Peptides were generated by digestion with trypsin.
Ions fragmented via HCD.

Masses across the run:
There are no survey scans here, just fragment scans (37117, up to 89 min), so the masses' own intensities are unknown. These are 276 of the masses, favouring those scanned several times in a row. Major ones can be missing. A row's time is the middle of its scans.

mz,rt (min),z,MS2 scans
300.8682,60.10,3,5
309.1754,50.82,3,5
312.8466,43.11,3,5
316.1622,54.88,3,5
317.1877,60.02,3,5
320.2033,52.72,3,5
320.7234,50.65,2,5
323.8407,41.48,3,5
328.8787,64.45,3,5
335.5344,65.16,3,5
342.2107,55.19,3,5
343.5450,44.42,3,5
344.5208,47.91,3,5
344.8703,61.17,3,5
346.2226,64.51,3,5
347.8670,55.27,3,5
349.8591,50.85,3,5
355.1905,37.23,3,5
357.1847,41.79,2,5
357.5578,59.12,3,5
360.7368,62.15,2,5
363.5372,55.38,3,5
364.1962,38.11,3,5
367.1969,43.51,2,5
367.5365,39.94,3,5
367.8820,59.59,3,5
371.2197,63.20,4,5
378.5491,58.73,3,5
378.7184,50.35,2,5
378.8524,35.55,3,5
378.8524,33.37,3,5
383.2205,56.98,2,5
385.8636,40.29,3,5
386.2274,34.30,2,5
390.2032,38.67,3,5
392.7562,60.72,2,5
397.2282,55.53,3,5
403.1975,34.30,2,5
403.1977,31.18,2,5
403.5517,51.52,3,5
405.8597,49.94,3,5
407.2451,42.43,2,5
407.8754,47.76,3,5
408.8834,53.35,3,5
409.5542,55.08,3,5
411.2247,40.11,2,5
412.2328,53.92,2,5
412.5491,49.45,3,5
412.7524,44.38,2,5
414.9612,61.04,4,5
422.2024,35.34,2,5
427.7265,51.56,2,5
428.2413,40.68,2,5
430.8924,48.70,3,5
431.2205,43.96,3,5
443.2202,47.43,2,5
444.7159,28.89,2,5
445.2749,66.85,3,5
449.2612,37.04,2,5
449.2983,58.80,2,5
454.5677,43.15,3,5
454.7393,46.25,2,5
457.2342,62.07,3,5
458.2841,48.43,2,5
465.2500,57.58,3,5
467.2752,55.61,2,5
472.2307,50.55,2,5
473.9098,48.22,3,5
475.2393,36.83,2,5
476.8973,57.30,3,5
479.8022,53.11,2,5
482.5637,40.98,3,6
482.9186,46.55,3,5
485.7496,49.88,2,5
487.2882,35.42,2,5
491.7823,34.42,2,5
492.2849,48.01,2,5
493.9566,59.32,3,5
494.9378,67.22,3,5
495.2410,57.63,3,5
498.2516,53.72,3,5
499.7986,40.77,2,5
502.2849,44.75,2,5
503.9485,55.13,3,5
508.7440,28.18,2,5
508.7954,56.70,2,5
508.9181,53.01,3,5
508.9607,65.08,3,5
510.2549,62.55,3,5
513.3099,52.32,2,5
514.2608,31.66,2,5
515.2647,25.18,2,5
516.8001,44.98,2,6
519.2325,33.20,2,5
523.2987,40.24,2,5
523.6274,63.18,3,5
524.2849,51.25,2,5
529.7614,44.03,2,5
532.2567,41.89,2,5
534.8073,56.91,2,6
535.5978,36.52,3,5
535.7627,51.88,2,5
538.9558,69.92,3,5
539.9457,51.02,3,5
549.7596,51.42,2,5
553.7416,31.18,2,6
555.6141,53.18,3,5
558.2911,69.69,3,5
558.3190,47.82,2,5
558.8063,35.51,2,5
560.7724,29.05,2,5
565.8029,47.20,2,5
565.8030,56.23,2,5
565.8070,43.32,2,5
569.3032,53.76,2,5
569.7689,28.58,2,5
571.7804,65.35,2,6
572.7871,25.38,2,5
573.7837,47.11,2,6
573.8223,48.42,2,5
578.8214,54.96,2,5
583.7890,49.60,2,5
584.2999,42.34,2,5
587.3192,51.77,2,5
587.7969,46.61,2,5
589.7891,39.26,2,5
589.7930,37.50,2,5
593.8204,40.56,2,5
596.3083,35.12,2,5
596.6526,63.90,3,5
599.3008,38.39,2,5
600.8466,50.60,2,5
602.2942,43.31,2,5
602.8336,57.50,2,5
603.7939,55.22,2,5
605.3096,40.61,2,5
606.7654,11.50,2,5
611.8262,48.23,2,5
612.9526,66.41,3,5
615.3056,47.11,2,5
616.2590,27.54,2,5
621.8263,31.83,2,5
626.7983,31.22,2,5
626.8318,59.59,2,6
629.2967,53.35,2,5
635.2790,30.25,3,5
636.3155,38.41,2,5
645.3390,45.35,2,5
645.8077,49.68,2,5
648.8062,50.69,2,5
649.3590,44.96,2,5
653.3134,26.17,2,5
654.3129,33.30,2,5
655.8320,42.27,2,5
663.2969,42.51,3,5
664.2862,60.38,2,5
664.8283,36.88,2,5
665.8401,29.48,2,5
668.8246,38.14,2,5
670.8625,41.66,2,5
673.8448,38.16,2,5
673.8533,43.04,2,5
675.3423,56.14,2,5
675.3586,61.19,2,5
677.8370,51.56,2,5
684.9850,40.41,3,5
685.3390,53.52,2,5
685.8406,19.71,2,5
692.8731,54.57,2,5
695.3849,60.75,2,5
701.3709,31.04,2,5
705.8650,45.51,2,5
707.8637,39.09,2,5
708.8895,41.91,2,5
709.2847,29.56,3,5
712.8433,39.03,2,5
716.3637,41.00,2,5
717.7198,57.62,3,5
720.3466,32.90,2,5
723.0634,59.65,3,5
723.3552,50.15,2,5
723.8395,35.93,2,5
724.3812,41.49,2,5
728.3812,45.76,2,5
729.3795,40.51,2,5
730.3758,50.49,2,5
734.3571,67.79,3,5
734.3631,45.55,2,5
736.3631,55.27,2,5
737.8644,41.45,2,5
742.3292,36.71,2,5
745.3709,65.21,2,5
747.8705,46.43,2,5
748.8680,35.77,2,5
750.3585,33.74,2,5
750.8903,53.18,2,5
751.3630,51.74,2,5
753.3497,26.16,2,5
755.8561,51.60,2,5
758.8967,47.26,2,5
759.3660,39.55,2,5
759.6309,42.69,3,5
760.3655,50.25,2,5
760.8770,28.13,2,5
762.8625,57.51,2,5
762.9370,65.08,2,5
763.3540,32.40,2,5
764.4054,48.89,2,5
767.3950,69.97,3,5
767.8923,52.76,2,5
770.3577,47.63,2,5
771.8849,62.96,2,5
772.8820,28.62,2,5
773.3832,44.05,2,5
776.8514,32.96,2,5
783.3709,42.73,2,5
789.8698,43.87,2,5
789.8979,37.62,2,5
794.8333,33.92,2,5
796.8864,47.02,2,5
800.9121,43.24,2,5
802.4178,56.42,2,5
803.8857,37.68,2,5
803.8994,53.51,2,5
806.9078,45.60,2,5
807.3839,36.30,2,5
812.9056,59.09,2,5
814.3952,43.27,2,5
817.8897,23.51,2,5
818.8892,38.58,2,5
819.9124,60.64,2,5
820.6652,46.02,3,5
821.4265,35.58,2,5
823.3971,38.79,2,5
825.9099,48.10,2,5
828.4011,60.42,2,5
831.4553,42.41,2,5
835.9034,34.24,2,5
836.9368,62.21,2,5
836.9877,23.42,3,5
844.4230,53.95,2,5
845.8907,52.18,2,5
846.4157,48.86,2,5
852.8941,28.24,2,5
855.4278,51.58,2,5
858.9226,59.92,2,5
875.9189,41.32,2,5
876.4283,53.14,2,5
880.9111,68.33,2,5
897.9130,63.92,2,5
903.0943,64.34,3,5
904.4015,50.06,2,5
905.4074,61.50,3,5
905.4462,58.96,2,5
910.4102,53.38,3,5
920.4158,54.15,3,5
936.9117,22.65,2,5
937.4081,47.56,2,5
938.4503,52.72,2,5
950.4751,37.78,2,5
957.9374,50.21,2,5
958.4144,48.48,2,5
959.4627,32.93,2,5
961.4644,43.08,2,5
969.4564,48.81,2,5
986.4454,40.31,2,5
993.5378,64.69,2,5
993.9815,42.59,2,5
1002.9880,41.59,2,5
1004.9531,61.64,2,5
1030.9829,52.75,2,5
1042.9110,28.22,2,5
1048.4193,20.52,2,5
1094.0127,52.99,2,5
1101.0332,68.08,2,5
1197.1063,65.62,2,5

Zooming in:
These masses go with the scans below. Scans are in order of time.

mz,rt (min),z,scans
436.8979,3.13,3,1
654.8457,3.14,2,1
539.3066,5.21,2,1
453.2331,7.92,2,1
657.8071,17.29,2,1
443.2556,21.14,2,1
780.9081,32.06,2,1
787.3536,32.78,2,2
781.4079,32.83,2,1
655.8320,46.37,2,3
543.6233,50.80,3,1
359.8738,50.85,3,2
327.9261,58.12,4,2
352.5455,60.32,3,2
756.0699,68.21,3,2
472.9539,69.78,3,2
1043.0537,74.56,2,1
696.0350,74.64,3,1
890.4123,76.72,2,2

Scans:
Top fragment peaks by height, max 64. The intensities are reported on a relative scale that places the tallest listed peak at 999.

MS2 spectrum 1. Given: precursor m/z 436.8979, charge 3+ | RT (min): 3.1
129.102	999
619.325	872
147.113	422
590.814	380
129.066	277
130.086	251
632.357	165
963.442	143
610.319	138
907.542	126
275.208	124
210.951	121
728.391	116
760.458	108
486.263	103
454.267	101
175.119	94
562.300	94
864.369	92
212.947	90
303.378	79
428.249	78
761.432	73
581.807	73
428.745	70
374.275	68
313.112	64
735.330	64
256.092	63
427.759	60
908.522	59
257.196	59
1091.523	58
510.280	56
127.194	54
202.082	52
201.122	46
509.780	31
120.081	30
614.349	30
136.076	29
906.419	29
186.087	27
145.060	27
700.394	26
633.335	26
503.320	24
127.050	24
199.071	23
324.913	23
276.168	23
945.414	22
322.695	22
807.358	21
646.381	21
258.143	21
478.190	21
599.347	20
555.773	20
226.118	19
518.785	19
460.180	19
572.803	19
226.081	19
What each peak is: 120.08 imm F; 127.05 internal GS-H2O; 129.07 b2; 129.10 y1-H2O; 130.09 y1-NH3; 145.06 internal GS; 147.11 y1; 186.09 b3; 202.08 internal GGS; 257.20 y2-H2O; 258.14 internal KE; 275.21 y2; 276.17 internal FK; 374.28 y3; 454.27 y7 2+; 503.32 y4; 509.78 y8-H2O 2+; 518.79 y8 2+; 562.30 y9 2+; 581.81 y10-H2O 2+; 590.81 y10 2+; 610.32 y11-H2O 2+; 614.35 y5-H2O; 619.33 y11 2+; 632.36 y5; 760.46 y6
Proposed sequence: AGGSEFKEEVKK [0.99]

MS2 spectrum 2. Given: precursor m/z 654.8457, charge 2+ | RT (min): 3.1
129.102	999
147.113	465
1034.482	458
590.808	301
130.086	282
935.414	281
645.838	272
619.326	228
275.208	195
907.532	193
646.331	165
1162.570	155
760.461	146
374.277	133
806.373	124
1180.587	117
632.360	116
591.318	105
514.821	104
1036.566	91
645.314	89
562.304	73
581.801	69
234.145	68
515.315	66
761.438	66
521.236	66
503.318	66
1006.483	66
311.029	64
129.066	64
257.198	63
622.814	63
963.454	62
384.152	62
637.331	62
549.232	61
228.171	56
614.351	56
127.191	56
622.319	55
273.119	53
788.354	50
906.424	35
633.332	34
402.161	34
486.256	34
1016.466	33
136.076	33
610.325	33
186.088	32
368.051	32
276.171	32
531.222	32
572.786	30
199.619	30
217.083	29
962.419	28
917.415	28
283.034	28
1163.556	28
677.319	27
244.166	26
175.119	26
Same neutral mass as scan 1, at another charge and at about the same time. The peaks in common include scan 1's y2, y3, y4, y5, y6, y9 2+, y10 2+ and y11 2+.
What each peak is: 129.07 b2; 129.10 y1-H2O; 130.09 y1-NH3; 147.11 y1; 186.09 b3; 217.08 internal SE; 228.17 internal VK; 257.20 y2-H2O; 273.12 b4; 275.21 y2; 276.17 internal FK; 374.28 y3; 384.15 b5-H2O; 402.16 b5; 486.26 internal KEEV; 503.32 y4; 521.24 a6; 531.22 b6-H2O; 549.23 b6; 562.30 y9 2+; 572.79 b11-H2O 2+; 581.80 b11 2+; 590.81 y10 2+; 610.33 y11-H2O 2+; 614.35 y5-H2O; 619.33 y11 2+; 632.36 y5; 645.84 parent-H2O 2+; 646.33 parent-NH3 2+; 677.32 b7; 760.46 y6; 788.35 b8-H2O; 806.37 b8; 907.53 y7; 917.42 b9-H2O; 935.41 b9; 1006.48 a10; 1016.47 b10-H2O; 1034.48 b10; 1036.57 y8; 1162.57 b11
Proposed sequence: AGGSEFKEEVKK [0.99]

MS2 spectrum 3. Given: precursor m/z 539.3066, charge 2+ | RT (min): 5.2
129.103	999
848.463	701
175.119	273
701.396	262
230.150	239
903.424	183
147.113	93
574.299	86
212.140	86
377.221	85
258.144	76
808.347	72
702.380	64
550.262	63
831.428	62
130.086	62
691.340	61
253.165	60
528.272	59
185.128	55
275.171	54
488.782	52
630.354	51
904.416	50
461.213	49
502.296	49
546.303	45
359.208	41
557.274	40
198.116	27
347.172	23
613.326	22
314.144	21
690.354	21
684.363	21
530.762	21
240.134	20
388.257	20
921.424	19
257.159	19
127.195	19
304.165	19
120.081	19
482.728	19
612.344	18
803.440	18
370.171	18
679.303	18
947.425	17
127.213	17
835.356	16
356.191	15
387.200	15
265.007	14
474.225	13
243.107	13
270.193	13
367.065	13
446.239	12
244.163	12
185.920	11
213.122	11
What each peak is: 120.08 imm F; 129.10 y1-H2O; 130.09 y1-NH3; 147.11 y1; 212.14 b2-H2O; 213.12 b2-NH3; 230.15 b2; 243.11 internal QN; 257.16 y2-H2O; 258.14 y2-NH3; 275.17 y2; 314.14 internal AQN; 347.17 internal FAQ; 356.19 internal QNI; 359.21 b3-H2O; 377.22 b3; 388.26 y3; 461.21 internal FAQN; 488.78 y8 2+; 502.30 y4; 613.33 y5-NH3; 630.35 y5; 684.36 y6-NH3; 690.35 b6; 701.40 y6; 803.44 b7; 831.43 y7-NH3; 848.46 y7
Proposed sequence: TKFAQNIQK [0.99]

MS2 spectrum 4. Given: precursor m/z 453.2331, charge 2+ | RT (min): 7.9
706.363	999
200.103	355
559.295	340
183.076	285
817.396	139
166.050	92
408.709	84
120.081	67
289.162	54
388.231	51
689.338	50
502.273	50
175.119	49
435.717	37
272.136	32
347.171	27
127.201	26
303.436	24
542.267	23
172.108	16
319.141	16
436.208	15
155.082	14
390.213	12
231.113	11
What each peak is: 120.08 imm F; 172.11 a2; 175.12 y1; 183.08 b2-NH3; 200.10 b2; 272.14 y2-NH3; 289.16 y2; 319.14 internal FGN; 347.17 b3; 388.23 y3; 502.27 y4; 542.27 y5-NH3; 559.30 y5; 689.34 y6-NH3; 706.36 y6; 817.40 y7-NH3
Proposed sequence: AQFGNVNR [0.99]

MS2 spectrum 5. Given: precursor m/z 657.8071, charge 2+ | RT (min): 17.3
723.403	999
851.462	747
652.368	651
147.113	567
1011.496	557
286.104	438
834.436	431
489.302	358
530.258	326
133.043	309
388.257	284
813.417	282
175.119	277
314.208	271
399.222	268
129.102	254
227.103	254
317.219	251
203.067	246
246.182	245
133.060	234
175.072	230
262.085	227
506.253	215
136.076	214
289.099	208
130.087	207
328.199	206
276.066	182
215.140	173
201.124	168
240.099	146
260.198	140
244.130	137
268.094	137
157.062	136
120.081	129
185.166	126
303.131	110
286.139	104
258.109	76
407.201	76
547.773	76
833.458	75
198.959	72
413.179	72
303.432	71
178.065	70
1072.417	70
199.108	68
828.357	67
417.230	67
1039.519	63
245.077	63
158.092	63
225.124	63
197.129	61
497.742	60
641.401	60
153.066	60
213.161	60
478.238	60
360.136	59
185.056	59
What each peak is: 129.10 y1-H2O; 130.09 y1-NH3; 133.04 imm C(cam); 136.08 imm Y; 147.11 y1; 175.07 a2; 185.06 b2-H2O; 203.07 b2; 244.13 internal TAA; 246.18 y2; 262.09 internal TC(cam); 286.10 b3-H2O; 289.10 internal C(cam)Q; 317.22 y3; 360.14 internal C(cam)QA; 388.26 y4; 417.23 y8-H2O 2+; 489.30 y5; 497.74 y9-NH3 2+; 506.25 y9 2+; 547.77 y10-H2O 2+; 652.37 y6; 723.40 y7; 833.46 y8-H2O; 834.44 y8-NH3; 851.46 y8; 1011.50 y9
Proposed sequence: DSTC(cam)QAYTAAVK [0.99]

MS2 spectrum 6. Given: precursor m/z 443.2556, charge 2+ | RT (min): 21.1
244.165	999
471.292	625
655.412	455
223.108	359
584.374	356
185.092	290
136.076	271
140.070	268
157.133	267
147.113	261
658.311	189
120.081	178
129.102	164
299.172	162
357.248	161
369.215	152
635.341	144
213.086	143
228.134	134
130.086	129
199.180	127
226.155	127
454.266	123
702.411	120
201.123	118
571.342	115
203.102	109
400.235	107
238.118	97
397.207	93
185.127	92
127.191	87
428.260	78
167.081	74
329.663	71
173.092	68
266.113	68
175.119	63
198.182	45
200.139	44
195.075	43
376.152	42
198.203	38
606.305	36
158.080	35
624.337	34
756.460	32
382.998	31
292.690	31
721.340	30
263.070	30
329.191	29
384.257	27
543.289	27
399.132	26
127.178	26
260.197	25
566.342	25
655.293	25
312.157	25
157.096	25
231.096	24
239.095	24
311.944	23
What each peak is: 129.10 y1-H2O; 130.09 y1-NH3; 147.11 y1; 157.13 internal AI-CO; 173.09 internal TA; 185.13 internal AI; 200.14 internal IN-CO; 203.10 a2; 213.09 b2-H2O; 226.16 y2-H2O; 228.13 internal IN; 231.10 b2; 244.17 y2; 292.69 y5 2+; 299.17 internal AIN; 357.25 y3; 397.21 b4-H2O; 454.27 y4-NH3; 471.29 y4; 584.37 y5; 624.34 b6-H2O; 655.41 y6; 756.46 y7
Proposed sequence: ETAINLPK [0.99]
Probable co-eluting peptide: LIDDVPGR (2+), giving 175.12 y1; 329.19 y3; 428.26 y4; 543.29 y5; 658.31 y6

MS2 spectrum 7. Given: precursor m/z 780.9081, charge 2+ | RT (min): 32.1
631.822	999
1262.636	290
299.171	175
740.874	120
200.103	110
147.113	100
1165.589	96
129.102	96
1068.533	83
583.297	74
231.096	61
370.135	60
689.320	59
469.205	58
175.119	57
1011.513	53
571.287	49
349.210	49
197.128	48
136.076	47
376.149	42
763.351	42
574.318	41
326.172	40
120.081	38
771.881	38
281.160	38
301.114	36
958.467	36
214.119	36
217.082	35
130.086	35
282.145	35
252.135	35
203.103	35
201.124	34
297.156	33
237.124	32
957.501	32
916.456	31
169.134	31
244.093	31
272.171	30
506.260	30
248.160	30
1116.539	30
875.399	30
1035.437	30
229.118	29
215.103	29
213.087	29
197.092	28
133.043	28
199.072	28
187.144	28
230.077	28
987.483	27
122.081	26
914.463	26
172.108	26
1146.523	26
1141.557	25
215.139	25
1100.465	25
What each peak is: 129.10 y1-H2O; 130.09 y1-NH3; 147.11 y1; 169.13 internal VP-CO; 172.11 a2; 197.13 internal VP; 200.10 b2; 215.10 internal DV; 244.09 internal QD; 252.14 internal PPG; 281.16 b3-H2O; 282.15 b3-NH3; 299.17 b3; 506.26 y9 2+; 574.32 y5; 583.30 y11 2+; 631.82 y12 2+; 914.46 y8; 987.48 b10; 1011.51 y9; 1068.53 y10; 1165.59 y11; 1262.64 y12
Proposed sequence: QAVPPGPPQDVQAEK [0.99]

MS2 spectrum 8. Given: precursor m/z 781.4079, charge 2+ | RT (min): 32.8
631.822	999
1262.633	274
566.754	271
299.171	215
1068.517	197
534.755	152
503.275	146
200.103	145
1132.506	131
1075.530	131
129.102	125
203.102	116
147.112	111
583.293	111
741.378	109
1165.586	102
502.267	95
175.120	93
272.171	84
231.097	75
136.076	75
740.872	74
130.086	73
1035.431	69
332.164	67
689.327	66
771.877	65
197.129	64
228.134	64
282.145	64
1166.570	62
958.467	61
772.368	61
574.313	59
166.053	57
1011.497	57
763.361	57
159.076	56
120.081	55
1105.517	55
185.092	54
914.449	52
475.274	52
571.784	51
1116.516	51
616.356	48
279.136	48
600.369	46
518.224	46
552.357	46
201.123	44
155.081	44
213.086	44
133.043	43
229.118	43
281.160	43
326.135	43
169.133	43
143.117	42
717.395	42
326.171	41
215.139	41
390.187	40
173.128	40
What each peak is: 129.10 y1-H2O; 130.09 y1-NH3; 147.11 y1; 155.08 internal PG; 169.13 internal VP-CO; 197.13 internal VP; 200.10 b2; 228.13 internal VQ; 281.16 b3-H2O; 282.15 b3-NH3; 299.17 b3; 475.27 b5-H2O; 574.31 y5; 583.29 y11 2+; 631.82 y12 2+; 914.45 y8; 1011.50 y9; 1068.52 y10; 1165.59 y11; 1262.63 y12
Proposed sequence: QAVPPGPPQDVQAEK with an M+1 precursor [0.99]

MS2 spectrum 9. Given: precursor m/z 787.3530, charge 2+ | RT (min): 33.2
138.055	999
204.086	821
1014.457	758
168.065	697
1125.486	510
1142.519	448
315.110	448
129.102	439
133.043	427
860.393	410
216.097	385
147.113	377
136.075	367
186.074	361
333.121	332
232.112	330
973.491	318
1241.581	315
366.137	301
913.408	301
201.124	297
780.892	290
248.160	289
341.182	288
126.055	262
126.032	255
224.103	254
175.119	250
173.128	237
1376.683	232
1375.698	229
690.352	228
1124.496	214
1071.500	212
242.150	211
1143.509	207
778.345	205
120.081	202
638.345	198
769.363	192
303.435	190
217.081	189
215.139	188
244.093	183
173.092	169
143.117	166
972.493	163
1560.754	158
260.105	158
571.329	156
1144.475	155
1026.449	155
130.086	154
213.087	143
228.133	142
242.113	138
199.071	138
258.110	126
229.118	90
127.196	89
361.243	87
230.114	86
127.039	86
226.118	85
What each peak is: 129.10 y1-H2O; 130.09 y1-NH3; 133.04 imm C(cam); 136.08 imm Y; 147.11 y1; 173.09 b2; 248.16 y2; 315.11 b3-H2O; 333.12 b3; 361.24 y3; 638.35 y5; 778.35 parent-H2O 2+; 913.41 y7; 1014.46 y8; 1124.50 y9-H2O; 1125.49 y9-NH3; 1142.52 y9; 1241.58 y10
Proposed sequence: ATC(cam)VQTC(cam)DNYLTK [0.99]

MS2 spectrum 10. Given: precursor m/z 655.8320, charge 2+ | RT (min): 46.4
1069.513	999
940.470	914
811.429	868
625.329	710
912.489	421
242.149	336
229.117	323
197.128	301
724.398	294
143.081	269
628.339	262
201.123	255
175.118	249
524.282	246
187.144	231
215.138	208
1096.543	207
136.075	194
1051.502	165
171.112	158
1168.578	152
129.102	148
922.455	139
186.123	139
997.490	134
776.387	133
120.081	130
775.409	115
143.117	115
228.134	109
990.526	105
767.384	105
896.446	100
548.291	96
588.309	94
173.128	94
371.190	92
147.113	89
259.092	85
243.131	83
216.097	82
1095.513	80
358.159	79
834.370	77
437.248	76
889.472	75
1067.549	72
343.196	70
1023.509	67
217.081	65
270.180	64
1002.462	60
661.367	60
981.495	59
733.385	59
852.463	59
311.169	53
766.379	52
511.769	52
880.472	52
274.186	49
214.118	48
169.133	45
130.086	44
What each peak is: 136.08 imm Y; 143.08 b2; 143.12 internal AV-CO; 171.11 internal AV; 173.13 internal VT-CO; 175.12 y1; 201.12 internal VT; 217.08 internal ES; 229.12 internal VE; 242.15 b3; 259.09 internal EE; 274.19 y2; 343.20 a4; 358.16 internal VEE; 371.19 b4; 437.25 y3; 524.28 y4; 625.33 y5; 724.40 y6; 811.43 y7; 922.46 y8-H2O; 940.47 y8; 1051.50 y9-H2O; 1069.51 y9; 1168.58 y10
Proposed sequence: AAVEESVTSYVR [0.99]

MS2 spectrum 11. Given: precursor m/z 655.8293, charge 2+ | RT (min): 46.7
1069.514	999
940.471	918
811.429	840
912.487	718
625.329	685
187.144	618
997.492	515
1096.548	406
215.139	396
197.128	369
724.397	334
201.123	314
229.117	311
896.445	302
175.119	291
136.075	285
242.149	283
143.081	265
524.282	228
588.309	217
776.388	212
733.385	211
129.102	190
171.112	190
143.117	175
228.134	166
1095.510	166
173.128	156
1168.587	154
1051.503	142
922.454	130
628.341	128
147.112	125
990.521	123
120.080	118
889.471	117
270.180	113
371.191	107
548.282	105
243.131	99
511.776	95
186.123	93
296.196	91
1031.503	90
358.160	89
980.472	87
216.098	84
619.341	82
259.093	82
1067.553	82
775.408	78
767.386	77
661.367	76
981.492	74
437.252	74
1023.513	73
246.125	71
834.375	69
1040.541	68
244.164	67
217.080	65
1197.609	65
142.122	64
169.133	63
Same precursor as scan 10 and at about the same time. The peaks in common include scan 10's y3, y4, y5, y6, y7, y8, y9 and y10.
What each peak is: 136.08 imm Y; 143.08 b2; 143.12 internal AV-CO; 171.11 internal AV; 173.13 internal VT-CO; 175.12 y1; 201.12 internal VT; 217.08 internal ES; 229.12 internal VE; 242.15 b3; 259.09 internal EE; 358.16 internal VEE; 371.19 b4; 437.25 y3; 524.28 y4; 625.33 y5; 724.40 y6; 811.43 y7; 922.45 y8-H2O; 940.47 y8; 1051.50 y9-H2O; 1069.51 y9; 1168.59 y10
Proposed sequence: AAVEESVTSYVR [0.90]
Probable co-eluting peptide: LTVTYNTETIR (2+), giving 215.14 b2; 619.34 y5; 733.39 y6; 896.45 y7; 997.49 y8; 1197.61 y10

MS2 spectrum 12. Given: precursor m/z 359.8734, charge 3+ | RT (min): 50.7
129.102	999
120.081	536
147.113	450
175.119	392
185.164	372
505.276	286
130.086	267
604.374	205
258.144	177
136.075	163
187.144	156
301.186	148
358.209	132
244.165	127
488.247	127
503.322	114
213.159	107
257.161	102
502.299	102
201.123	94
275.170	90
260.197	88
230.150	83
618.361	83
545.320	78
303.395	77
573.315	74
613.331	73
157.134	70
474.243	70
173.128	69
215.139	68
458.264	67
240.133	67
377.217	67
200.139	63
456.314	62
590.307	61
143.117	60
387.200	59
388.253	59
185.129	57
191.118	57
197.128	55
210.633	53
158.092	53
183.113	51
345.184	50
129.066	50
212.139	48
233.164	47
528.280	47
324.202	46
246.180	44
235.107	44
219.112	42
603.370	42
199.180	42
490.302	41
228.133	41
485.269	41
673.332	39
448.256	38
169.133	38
The same neutral mass as scan 3, at another charge, but 45 min later. The peaks in common include that scan's b2, b3, y1, y2, y3 and y4.
What each peak is: 120.08 imm F; 129.10 y1-H2O; 130.09 y1-NH3; 147.11 y1; 212.14 b2-H2O; 230.15 b2; 257.16 y2-H2O; 258.14 y2-NH3; 275.17 y2; 377.22 b3; 388.25 y3; 448.26 b4; 485.27 y4-NH3; 502.30 y4; 613.33 y5-NH3; 673.33 b6-NH3
Proposed sequence: TKFAQNIQK [0.99]

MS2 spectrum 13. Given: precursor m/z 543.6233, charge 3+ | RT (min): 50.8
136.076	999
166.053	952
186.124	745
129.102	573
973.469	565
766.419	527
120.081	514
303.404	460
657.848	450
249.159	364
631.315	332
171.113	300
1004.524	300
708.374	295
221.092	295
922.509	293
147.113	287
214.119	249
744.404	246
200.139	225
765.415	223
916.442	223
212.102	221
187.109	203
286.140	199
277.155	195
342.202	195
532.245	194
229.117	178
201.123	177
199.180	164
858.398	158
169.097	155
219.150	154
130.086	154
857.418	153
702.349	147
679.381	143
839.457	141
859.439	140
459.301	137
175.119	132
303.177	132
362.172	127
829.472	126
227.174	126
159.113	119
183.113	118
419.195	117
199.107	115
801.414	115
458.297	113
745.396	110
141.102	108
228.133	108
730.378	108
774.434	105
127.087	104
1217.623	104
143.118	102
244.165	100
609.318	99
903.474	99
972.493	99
What each peak is: 129.10 y1-H2O; 130.09 y1-NH3; 147.11 y1; 186.12 a2; 214.12 b2; 609.32 y10 2+; 657.85 y11 2+; 708.37 y12 2+; 774.43 y6; 903.47 y7; 1004.52 y8; 1217.62 y10
Proposed sequence: NVTPNVTEEQLKEK [0.99]

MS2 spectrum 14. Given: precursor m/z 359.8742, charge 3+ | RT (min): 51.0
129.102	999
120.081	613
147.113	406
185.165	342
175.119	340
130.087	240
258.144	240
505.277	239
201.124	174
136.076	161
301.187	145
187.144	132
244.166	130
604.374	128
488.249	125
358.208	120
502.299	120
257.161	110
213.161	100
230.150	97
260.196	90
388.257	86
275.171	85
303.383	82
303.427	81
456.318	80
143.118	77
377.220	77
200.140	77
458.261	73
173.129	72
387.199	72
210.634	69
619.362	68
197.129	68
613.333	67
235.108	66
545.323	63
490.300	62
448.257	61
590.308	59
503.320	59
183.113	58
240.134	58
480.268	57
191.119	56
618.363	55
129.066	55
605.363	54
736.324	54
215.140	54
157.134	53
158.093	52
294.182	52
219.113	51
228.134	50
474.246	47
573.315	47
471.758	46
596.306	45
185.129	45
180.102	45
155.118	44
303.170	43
Same neutral mass as scan 3, at another charge, but 46 min later. The peaks in common include scan 3's b2, b3, y1, y2, y3 and y4.
What each peak is: 120.08 imm F; 129.10 y1-H2O; 130.09 y1-NH3; 147.11 y1; 230.15 b2; 257.16 y2-H2O; 258.14 y2-NH3; 275.17 y2; 377.22 b3; 388.26 y3; 448.26 b4; 480.27 y8-NH3 2+; 502.30 y4; 613.33 y5-NH3
Proposed sequence: TKFAQNIQK [0.99]

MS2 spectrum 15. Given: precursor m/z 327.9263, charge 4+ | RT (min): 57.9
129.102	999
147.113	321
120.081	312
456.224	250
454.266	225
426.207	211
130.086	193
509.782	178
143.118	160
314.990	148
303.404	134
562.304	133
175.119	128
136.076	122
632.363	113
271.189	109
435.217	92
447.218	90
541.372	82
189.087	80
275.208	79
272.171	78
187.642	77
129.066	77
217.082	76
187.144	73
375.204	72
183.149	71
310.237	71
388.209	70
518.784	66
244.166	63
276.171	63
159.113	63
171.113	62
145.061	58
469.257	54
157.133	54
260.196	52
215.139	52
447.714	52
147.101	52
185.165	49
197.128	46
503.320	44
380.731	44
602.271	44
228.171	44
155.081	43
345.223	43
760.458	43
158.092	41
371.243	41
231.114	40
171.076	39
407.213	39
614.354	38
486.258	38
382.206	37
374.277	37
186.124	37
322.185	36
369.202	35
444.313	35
Same neutral mass as scan 2, at another charge, but 55 min later. The peaks in common include that scan's b2, y1, y2, y3, y4, y5, y6 and y9 2+.
What each peak is: 120.08 imm F; 129.07 b2; 129.10 y1-H2O; 130.09 y1-NH3; 147.11 y1; 158.09 a3; 187.64 y3 2+; 275.21 y2; 374.28 y3; 375.20 y9 3+; 380.73 y6 2+; 454.27 y7 2+; 486.26 internal KEEV; 503.32 y4; 509.78 y8-H2O 2+; 518.78 y8 2+; 562.30 y9 2+; 614.35 y5-H2O; 632.36 y5; 760.46 y6
Proposed sequence: AGGSEFKEEVKK [0.99]

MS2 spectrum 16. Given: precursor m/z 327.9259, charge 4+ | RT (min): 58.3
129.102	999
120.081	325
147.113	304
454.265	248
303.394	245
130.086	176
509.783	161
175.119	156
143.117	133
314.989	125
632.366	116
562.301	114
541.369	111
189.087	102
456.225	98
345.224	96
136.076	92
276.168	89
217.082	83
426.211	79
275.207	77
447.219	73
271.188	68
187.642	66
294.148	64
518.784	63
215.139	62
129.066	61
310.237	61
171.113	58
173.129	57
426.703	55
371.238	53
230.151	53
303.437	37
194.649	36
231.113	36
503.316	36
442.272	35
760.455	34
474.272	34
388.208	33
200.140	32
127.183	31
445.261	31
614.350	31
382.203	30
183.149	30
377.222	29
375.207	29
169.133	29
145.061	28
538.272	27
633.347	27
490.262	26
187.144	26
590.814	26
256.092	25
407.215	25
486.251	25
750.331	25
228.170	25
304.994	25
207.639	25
The same precursor as scan 15 and at about the same time. Recurring here: that scan's y3 2+, y4, y5, y6, y7 2+, y8 2+, y9 2+ and y9 3+.
What each peak is: 120.08 imm F; 129.07 b2; 129.10 y1-H2O; 130.09 y1-NH3; 147.11 y1; 187.64 y3 2+; 275.21 y2; 375.21 y9 3+; 445.26 y7-H2O 2+; 454.27 y7 2+; 503.32 y4; 509.78 y8-H2O 2+; 518.78 y8 2+; 562.30 y9 2+; 590.81 y10 2+; 614.35 y5-H2O; 632.37 y5; 760.46 y6
Proposed sequence: AGGSEFKEEVKK [0.99]

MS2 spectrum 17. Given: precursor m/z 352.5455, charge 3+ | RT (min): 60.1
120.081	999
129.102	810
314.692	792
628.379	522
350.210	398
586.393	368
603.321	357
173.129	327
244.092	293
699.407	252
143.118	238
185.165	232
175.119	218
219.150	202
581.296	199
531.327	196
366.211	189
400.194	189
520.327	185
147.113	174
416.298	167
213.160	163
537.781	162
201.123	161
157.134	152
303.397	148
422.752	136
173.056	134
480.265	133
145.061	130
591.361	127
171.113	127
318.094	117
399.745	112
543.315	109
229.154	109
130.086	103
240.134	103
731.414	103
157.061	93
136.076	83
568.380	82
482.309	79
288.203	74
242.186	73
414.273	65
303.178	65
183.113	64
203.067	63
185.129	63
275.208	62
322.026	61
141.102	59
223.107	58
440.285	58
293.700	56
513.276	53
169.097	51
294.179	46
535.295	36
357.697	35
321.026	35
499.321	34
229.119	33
What each peak is: 145.06 b2; 175.12 y1; 240.13 b3-H2O; 288.20 y2; 314.69 y5 2+; 350.21 y6 2+; 399.75 y7 2+; 416.30 y3; 531.33 y4; 628.38 y5; 699.41 y6
Proposed sequence: GSLVAPDKLR [0.99]

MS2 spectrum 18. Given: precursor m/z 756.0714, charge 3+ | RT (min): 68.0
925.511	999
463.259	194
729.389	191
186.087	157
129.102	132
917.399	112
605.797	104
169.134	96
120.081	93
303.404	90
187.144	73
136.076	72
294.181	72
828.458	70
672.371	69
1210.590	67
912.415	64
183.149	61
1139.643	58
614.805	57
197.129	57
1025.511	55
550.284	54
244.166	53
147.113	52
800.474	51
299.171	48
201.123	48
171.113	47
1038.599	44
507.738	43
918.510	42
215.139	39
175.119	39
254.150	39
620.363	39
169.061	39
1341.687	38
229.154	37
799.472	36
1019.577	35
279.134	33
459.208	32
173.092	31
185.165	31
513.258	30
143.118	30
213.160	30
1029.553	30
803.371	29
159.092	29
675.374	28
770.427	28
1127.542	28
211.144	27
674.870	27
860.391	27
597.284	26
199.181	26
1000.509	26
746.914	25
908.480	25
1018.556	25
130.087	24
What each peak is: 143.12 internal LG-CO; 169.06 b2-NH3; 169.13 internal PV-CO; 171.11 internal LG; 175.12 y1; 183.15 internal PI-CO; 186.09 b2; 187.14 internal IT-CO; 197.13 internal PV; 211.14 internal PI; 215.14 internal IT; 254.15 internal PVG; 299.17 b3; 459.21 b4; 463.26 y9 2+; 507.74 b10 2+; 605.80 b12-H2O 2+; 614.81 b12 2+; 672.37 y6; 729.39 y7; 803.37 b7; 828.46 y8; 860.39 b8; 908.48 y9-NH3; 925.51 y9; 1038.60 y10; 1127.54 b11; 1139.64 y11; 1210.59 b12-H2O; 1341.69 b13
Proposed sequence: GQIC(cam)KDTGGPITIPVGPETLGR [0.99]

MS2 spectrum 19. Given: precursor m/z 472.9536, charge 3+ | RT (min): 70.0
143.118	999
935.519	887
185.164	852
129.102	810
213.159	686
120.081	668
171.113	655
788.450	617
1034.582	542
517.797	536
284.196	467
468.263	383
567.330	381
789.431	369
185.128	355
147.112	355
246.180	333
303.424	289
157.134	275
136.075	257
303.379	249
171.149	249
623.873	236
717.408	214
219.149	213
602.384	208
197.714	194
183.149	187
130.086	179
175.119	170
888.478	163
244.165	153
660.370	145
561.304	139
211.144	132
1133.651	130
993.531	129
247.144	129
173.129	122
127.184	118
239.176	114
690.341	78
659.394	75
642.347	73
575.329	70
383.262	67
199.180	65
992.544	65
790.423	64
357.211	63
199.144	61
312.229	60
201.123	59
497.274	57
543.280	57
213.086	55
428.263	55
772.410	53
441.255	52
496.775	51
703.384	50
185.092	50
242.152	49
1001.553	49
What each peak is: 120.08 imm F; 129.10 y1-H2O; 130.09 y1-NH3; 143.12 a2; 147.11 y1; 157.13 internal AL-CO; 171.11 b2; 171.15 internal VV-CO; 185.13 internal AL; 185.16 internal LV-CO; 199.14 internal VV; 213.16 internal LV; 219.15 internal VF-CO; 246.18 y2; 247.14 internal VF; 284.20 b3; 312.23 internal LVV; 357.21 y3-H2O; 383.26 b4; 468.26 y8 2+; 517.80 y9 2+; 567.33 y10 2+; 602.38 y5; 623.87 y11 2+; 659.39 y12 2+; 717.41 y6; 788.45 y7; 935.52 y8; 1034.58 y9; 1133.65 y10
Proposed sequence: VALVVFADKVEVK [0.99]

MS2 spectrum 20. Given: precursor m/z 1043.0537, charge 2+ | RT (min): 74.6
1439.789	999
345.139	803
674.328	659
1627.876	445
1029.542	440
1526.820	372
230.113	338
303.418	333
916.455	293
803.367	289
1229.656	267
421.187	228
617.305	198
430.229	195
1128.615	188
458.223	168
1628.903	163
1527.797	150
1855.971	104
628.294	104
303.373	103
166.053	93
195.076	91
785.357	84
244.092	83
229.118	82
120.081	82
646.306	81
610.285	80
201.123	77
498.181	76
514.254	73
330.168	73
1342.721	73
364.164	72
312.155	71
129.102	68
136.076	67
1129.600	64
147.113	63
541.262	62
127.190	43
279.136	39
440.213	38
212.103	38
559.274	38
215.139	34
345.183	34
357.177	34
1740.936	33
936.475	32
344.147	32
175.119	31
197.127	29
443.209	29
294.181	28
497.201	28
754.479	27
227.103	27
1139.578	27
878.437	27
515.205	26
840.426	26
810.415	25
What each peak is: 129.10 y1-H2O; 147.11 y1; 197.13 internal PV; 201.12 internal TV; 212.10 b2-H2O; 215.14 internal IT; 229.12 internal DI; 230.11 b2; 244.09 internal QD; 345.14 b3; 357.18 internal QDI; 364.16 y3; 421.19 y4; 430.23 a4; 440.21 b4-H2O; 458.22 b4; 541.26 b5-H2O; 559.27 b5; 617.31 y6; 628.29 b6-H2O; 646.31 b6; 674.33 y7; 785.36 y8-H2O; 803.37 y8; 916.46 y9; 1029.54 y10; 1128.62 y11; 1229.66 y12; 1342.72 y13; 1439.79 y14; 1526.82 y15; 1627.88 y16; 1740.94 y17; 1855.97 y18
Proposed sequence: TQDITSPITVLLEGPVGC(cam)GK [0.99]

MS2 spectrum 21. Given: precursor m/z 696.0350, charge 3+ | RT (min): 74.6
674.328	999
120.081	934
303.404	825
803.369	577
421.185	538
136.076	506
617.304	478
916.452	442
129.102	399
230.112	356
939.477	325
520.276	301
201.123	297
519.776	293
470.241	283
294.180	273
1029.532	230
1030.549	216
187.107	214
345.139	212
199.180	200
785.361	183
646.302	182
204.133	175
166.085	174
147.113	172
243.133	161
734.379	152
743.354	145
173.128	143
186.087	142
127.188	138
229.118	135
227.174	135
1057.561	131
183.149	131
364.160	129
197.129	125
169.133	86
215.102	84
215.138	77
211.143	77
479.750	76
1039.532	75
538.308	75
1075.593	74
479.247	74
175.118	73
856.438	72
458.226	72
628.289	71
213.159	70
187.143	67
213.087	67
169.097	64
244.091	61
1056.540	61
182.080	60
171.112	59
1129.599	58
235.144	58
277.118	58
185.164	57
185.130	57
What each peak is: 129.10 y1-H2O; 147.11 y1; 169.13 internal PV-CO; 173.13 internal TV-CO; 183.15 internal PI-CO; 185.16 internal VL-CO; 187.11 y2-NH3; 187.14 internal IT-CO; 197.13 internal PV; 199.18 internal LL-CO; 201.12 internal TV; 204.13 y2; 211.14 internal PI; 213.09 b2-NH3; 213.16 internal VL; 215.14 internal IT; 227.17 internal LL; 229.12 internal DI; 230.11 b2; 243.13 internal LE; 244.09 internal QD; 345.14 b3; 364.16 y3; 421.19 y4; 458.23 b4; 617.30 y6; 628.29 b6-H2O; 646.30 b6; 674.33 y7; 743.35 b7; 785.36 y8-H2O; 803.37 y8; 856.44 b8; 916.45 y9; 939.48 b9-H2O; 1029.53 y10; 1039.53 b10-NH3
Proposed sequence: TQDITSPITVLLEGPVGC(cam)GK with an M+1 precursor [0.99]

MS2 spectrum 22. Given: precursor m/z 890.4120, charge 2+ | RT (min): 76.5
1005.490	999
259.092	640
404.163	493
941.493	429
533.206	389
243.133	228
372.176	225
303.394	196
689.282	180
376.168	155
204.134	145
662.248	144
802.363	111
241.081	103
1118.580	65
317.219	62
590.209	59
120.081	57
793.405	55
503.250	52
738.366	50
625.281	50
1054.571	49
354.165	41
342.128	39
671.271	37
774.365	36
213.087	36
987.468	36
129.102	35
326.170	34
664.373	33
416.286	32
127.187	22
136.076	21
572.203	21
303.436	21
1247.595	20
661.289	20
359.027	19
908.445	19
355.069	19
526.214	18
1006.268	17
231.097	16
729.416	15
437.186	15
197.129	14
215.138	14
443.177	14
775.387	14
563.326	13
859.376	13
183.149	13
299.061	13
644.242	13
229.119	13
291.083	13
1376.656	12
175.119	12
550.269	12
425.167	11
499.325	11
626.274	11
What each peak is: 120.08 imm F; 129.10 y1-H2O; 204.13 y2; 213.09 internal PD; 215.14 internal IE-CO; 231.10 internal ET; 241.08 internal EE-H2O; 243.13 internal IE; 259.09 internal EE; 291.08 b2; 317.22 y3; 326.17 internal IPD; 342.13 internal PDE; 354.17 internal IEE-H2O; 372.18 internal IEE; 376.17 a3; 404.16 b3; 416.29 y4; 443.18 internal PDET; 499.33 y5-CH4SO; 503.25 y9 2+; 533.21 b4; 563.33 y5; 590.21 internal PDETM(ox); 644.24 b5-H2O; 662.25 b5; 664.37 y6; 689.28 internal PDETM(ox)V; 729.42 y7-CH4SO; 775.39 y7-H2O; 793.41 y7; 908.45 y8; 941.49 y9-CH4SO; 987.47 y9-H2O; 1005.49 y9; 1054.57 y10-CH4SO; 1118.58 y10; 1247.60 y11; 1376.66 y12
Proposed sequence: C(pyrocam)FIEEIPDETM(ox)VIGK [0.75]

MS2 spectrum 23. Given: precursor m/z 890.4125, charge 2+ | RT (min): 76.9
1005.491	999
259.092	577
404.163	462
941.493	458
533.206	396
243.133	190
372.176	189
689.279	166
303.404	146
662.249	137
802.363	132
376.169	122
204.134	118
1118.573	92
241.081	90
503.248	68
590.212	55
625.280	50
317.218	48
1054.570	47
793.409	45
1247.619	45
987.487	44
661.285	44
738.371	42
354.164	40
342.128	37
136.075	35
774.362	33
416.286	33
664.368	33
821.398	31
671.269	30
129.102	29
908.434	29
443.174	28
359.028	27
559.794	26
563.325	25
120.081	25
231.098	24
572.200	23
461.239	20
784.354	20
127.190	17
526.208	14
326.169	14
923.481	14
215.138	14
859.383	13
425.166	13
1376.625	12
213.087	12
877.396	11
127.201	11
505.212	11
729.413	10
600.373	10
What each peak is: 120.08 imm F; 129.10 y1-H2O; 204.13 y2; 213.09 internal PD; 215.14 internal IE-CO; 231.10 internal ET; 241.08 internal EE-H2O; 243.13 internal IE; 259.09 internal EE; 317.22 y3; 326.17 internal IPD; 342.13 internal PDE; 354.16 internal IEE-H2O; 372.18 internal IEE; 376.17 a3; 404.16 b3; 416.29 y4; 443.17 internal PDET; 461.24 internal TM(ox)VI; 503.25 y9 2+; 505.21 a4; 533.21 b4; 559.79 y10 2+; 563.33 y5; 590.21 internal PDETM(ox); 600.37 y6-CH4SO; 662.25 b5; 664.37 y6; 689.28 internal PDETM(ox)V; 729.41 y7-CH4SO; 793.41 y7; 908.43 y8; 941.49 y9-CH4SO; 987.49 y9-H2O; 1005.49 y9; 1054.57 y10-CH4SO; 1118.57 y10; 1247.62 y11
Proposed sequence: C(pyrocam)FIEEIPDETM(ox)VIGK [0.70]

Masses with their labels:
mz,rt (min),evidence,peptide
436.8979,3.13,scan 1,AGGSEFKEEVKK
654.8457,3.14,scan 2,AGGSEFKEEVKK
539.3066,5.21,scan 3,TKFAQNIQK
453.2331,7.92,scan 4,AQFGNVNR
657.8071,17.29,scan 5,DSTC(cam)QAYTAAVK
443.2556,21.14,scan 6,ETAINLPK
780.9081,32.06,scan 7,QAVPPGPPQDVQAEK
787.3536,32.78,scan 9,ATC(cam)VQTC(cam)DNYLTK
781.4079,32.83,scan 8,QAVPPGPPQDVQAEK with an M+1 precursor
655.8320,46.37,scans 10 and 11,AAVEESVTSYVR
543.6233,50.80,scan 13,NVTPNVTEEQLKEK
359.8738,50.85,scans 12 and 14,TKFAQNIQK
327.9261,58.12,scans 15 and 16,AGGSEFKEEVKK
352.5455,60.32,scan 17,GSLVAPDKLR
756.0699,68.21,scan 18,GQIC(cam)KDTGGPITIPVGPETLGR
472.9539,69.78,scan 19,VALVVFADKVEVK
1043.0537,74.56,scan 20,TQDITSPITVLLEGPVGC(cam)GK
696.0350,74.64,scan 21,TQDITSPITVLLEGPVGC(cam)GK with an M+1 precursor
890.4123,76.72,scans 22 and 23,C(pyrocam)FIEEIPDETM(ox)VIGK (uncertain)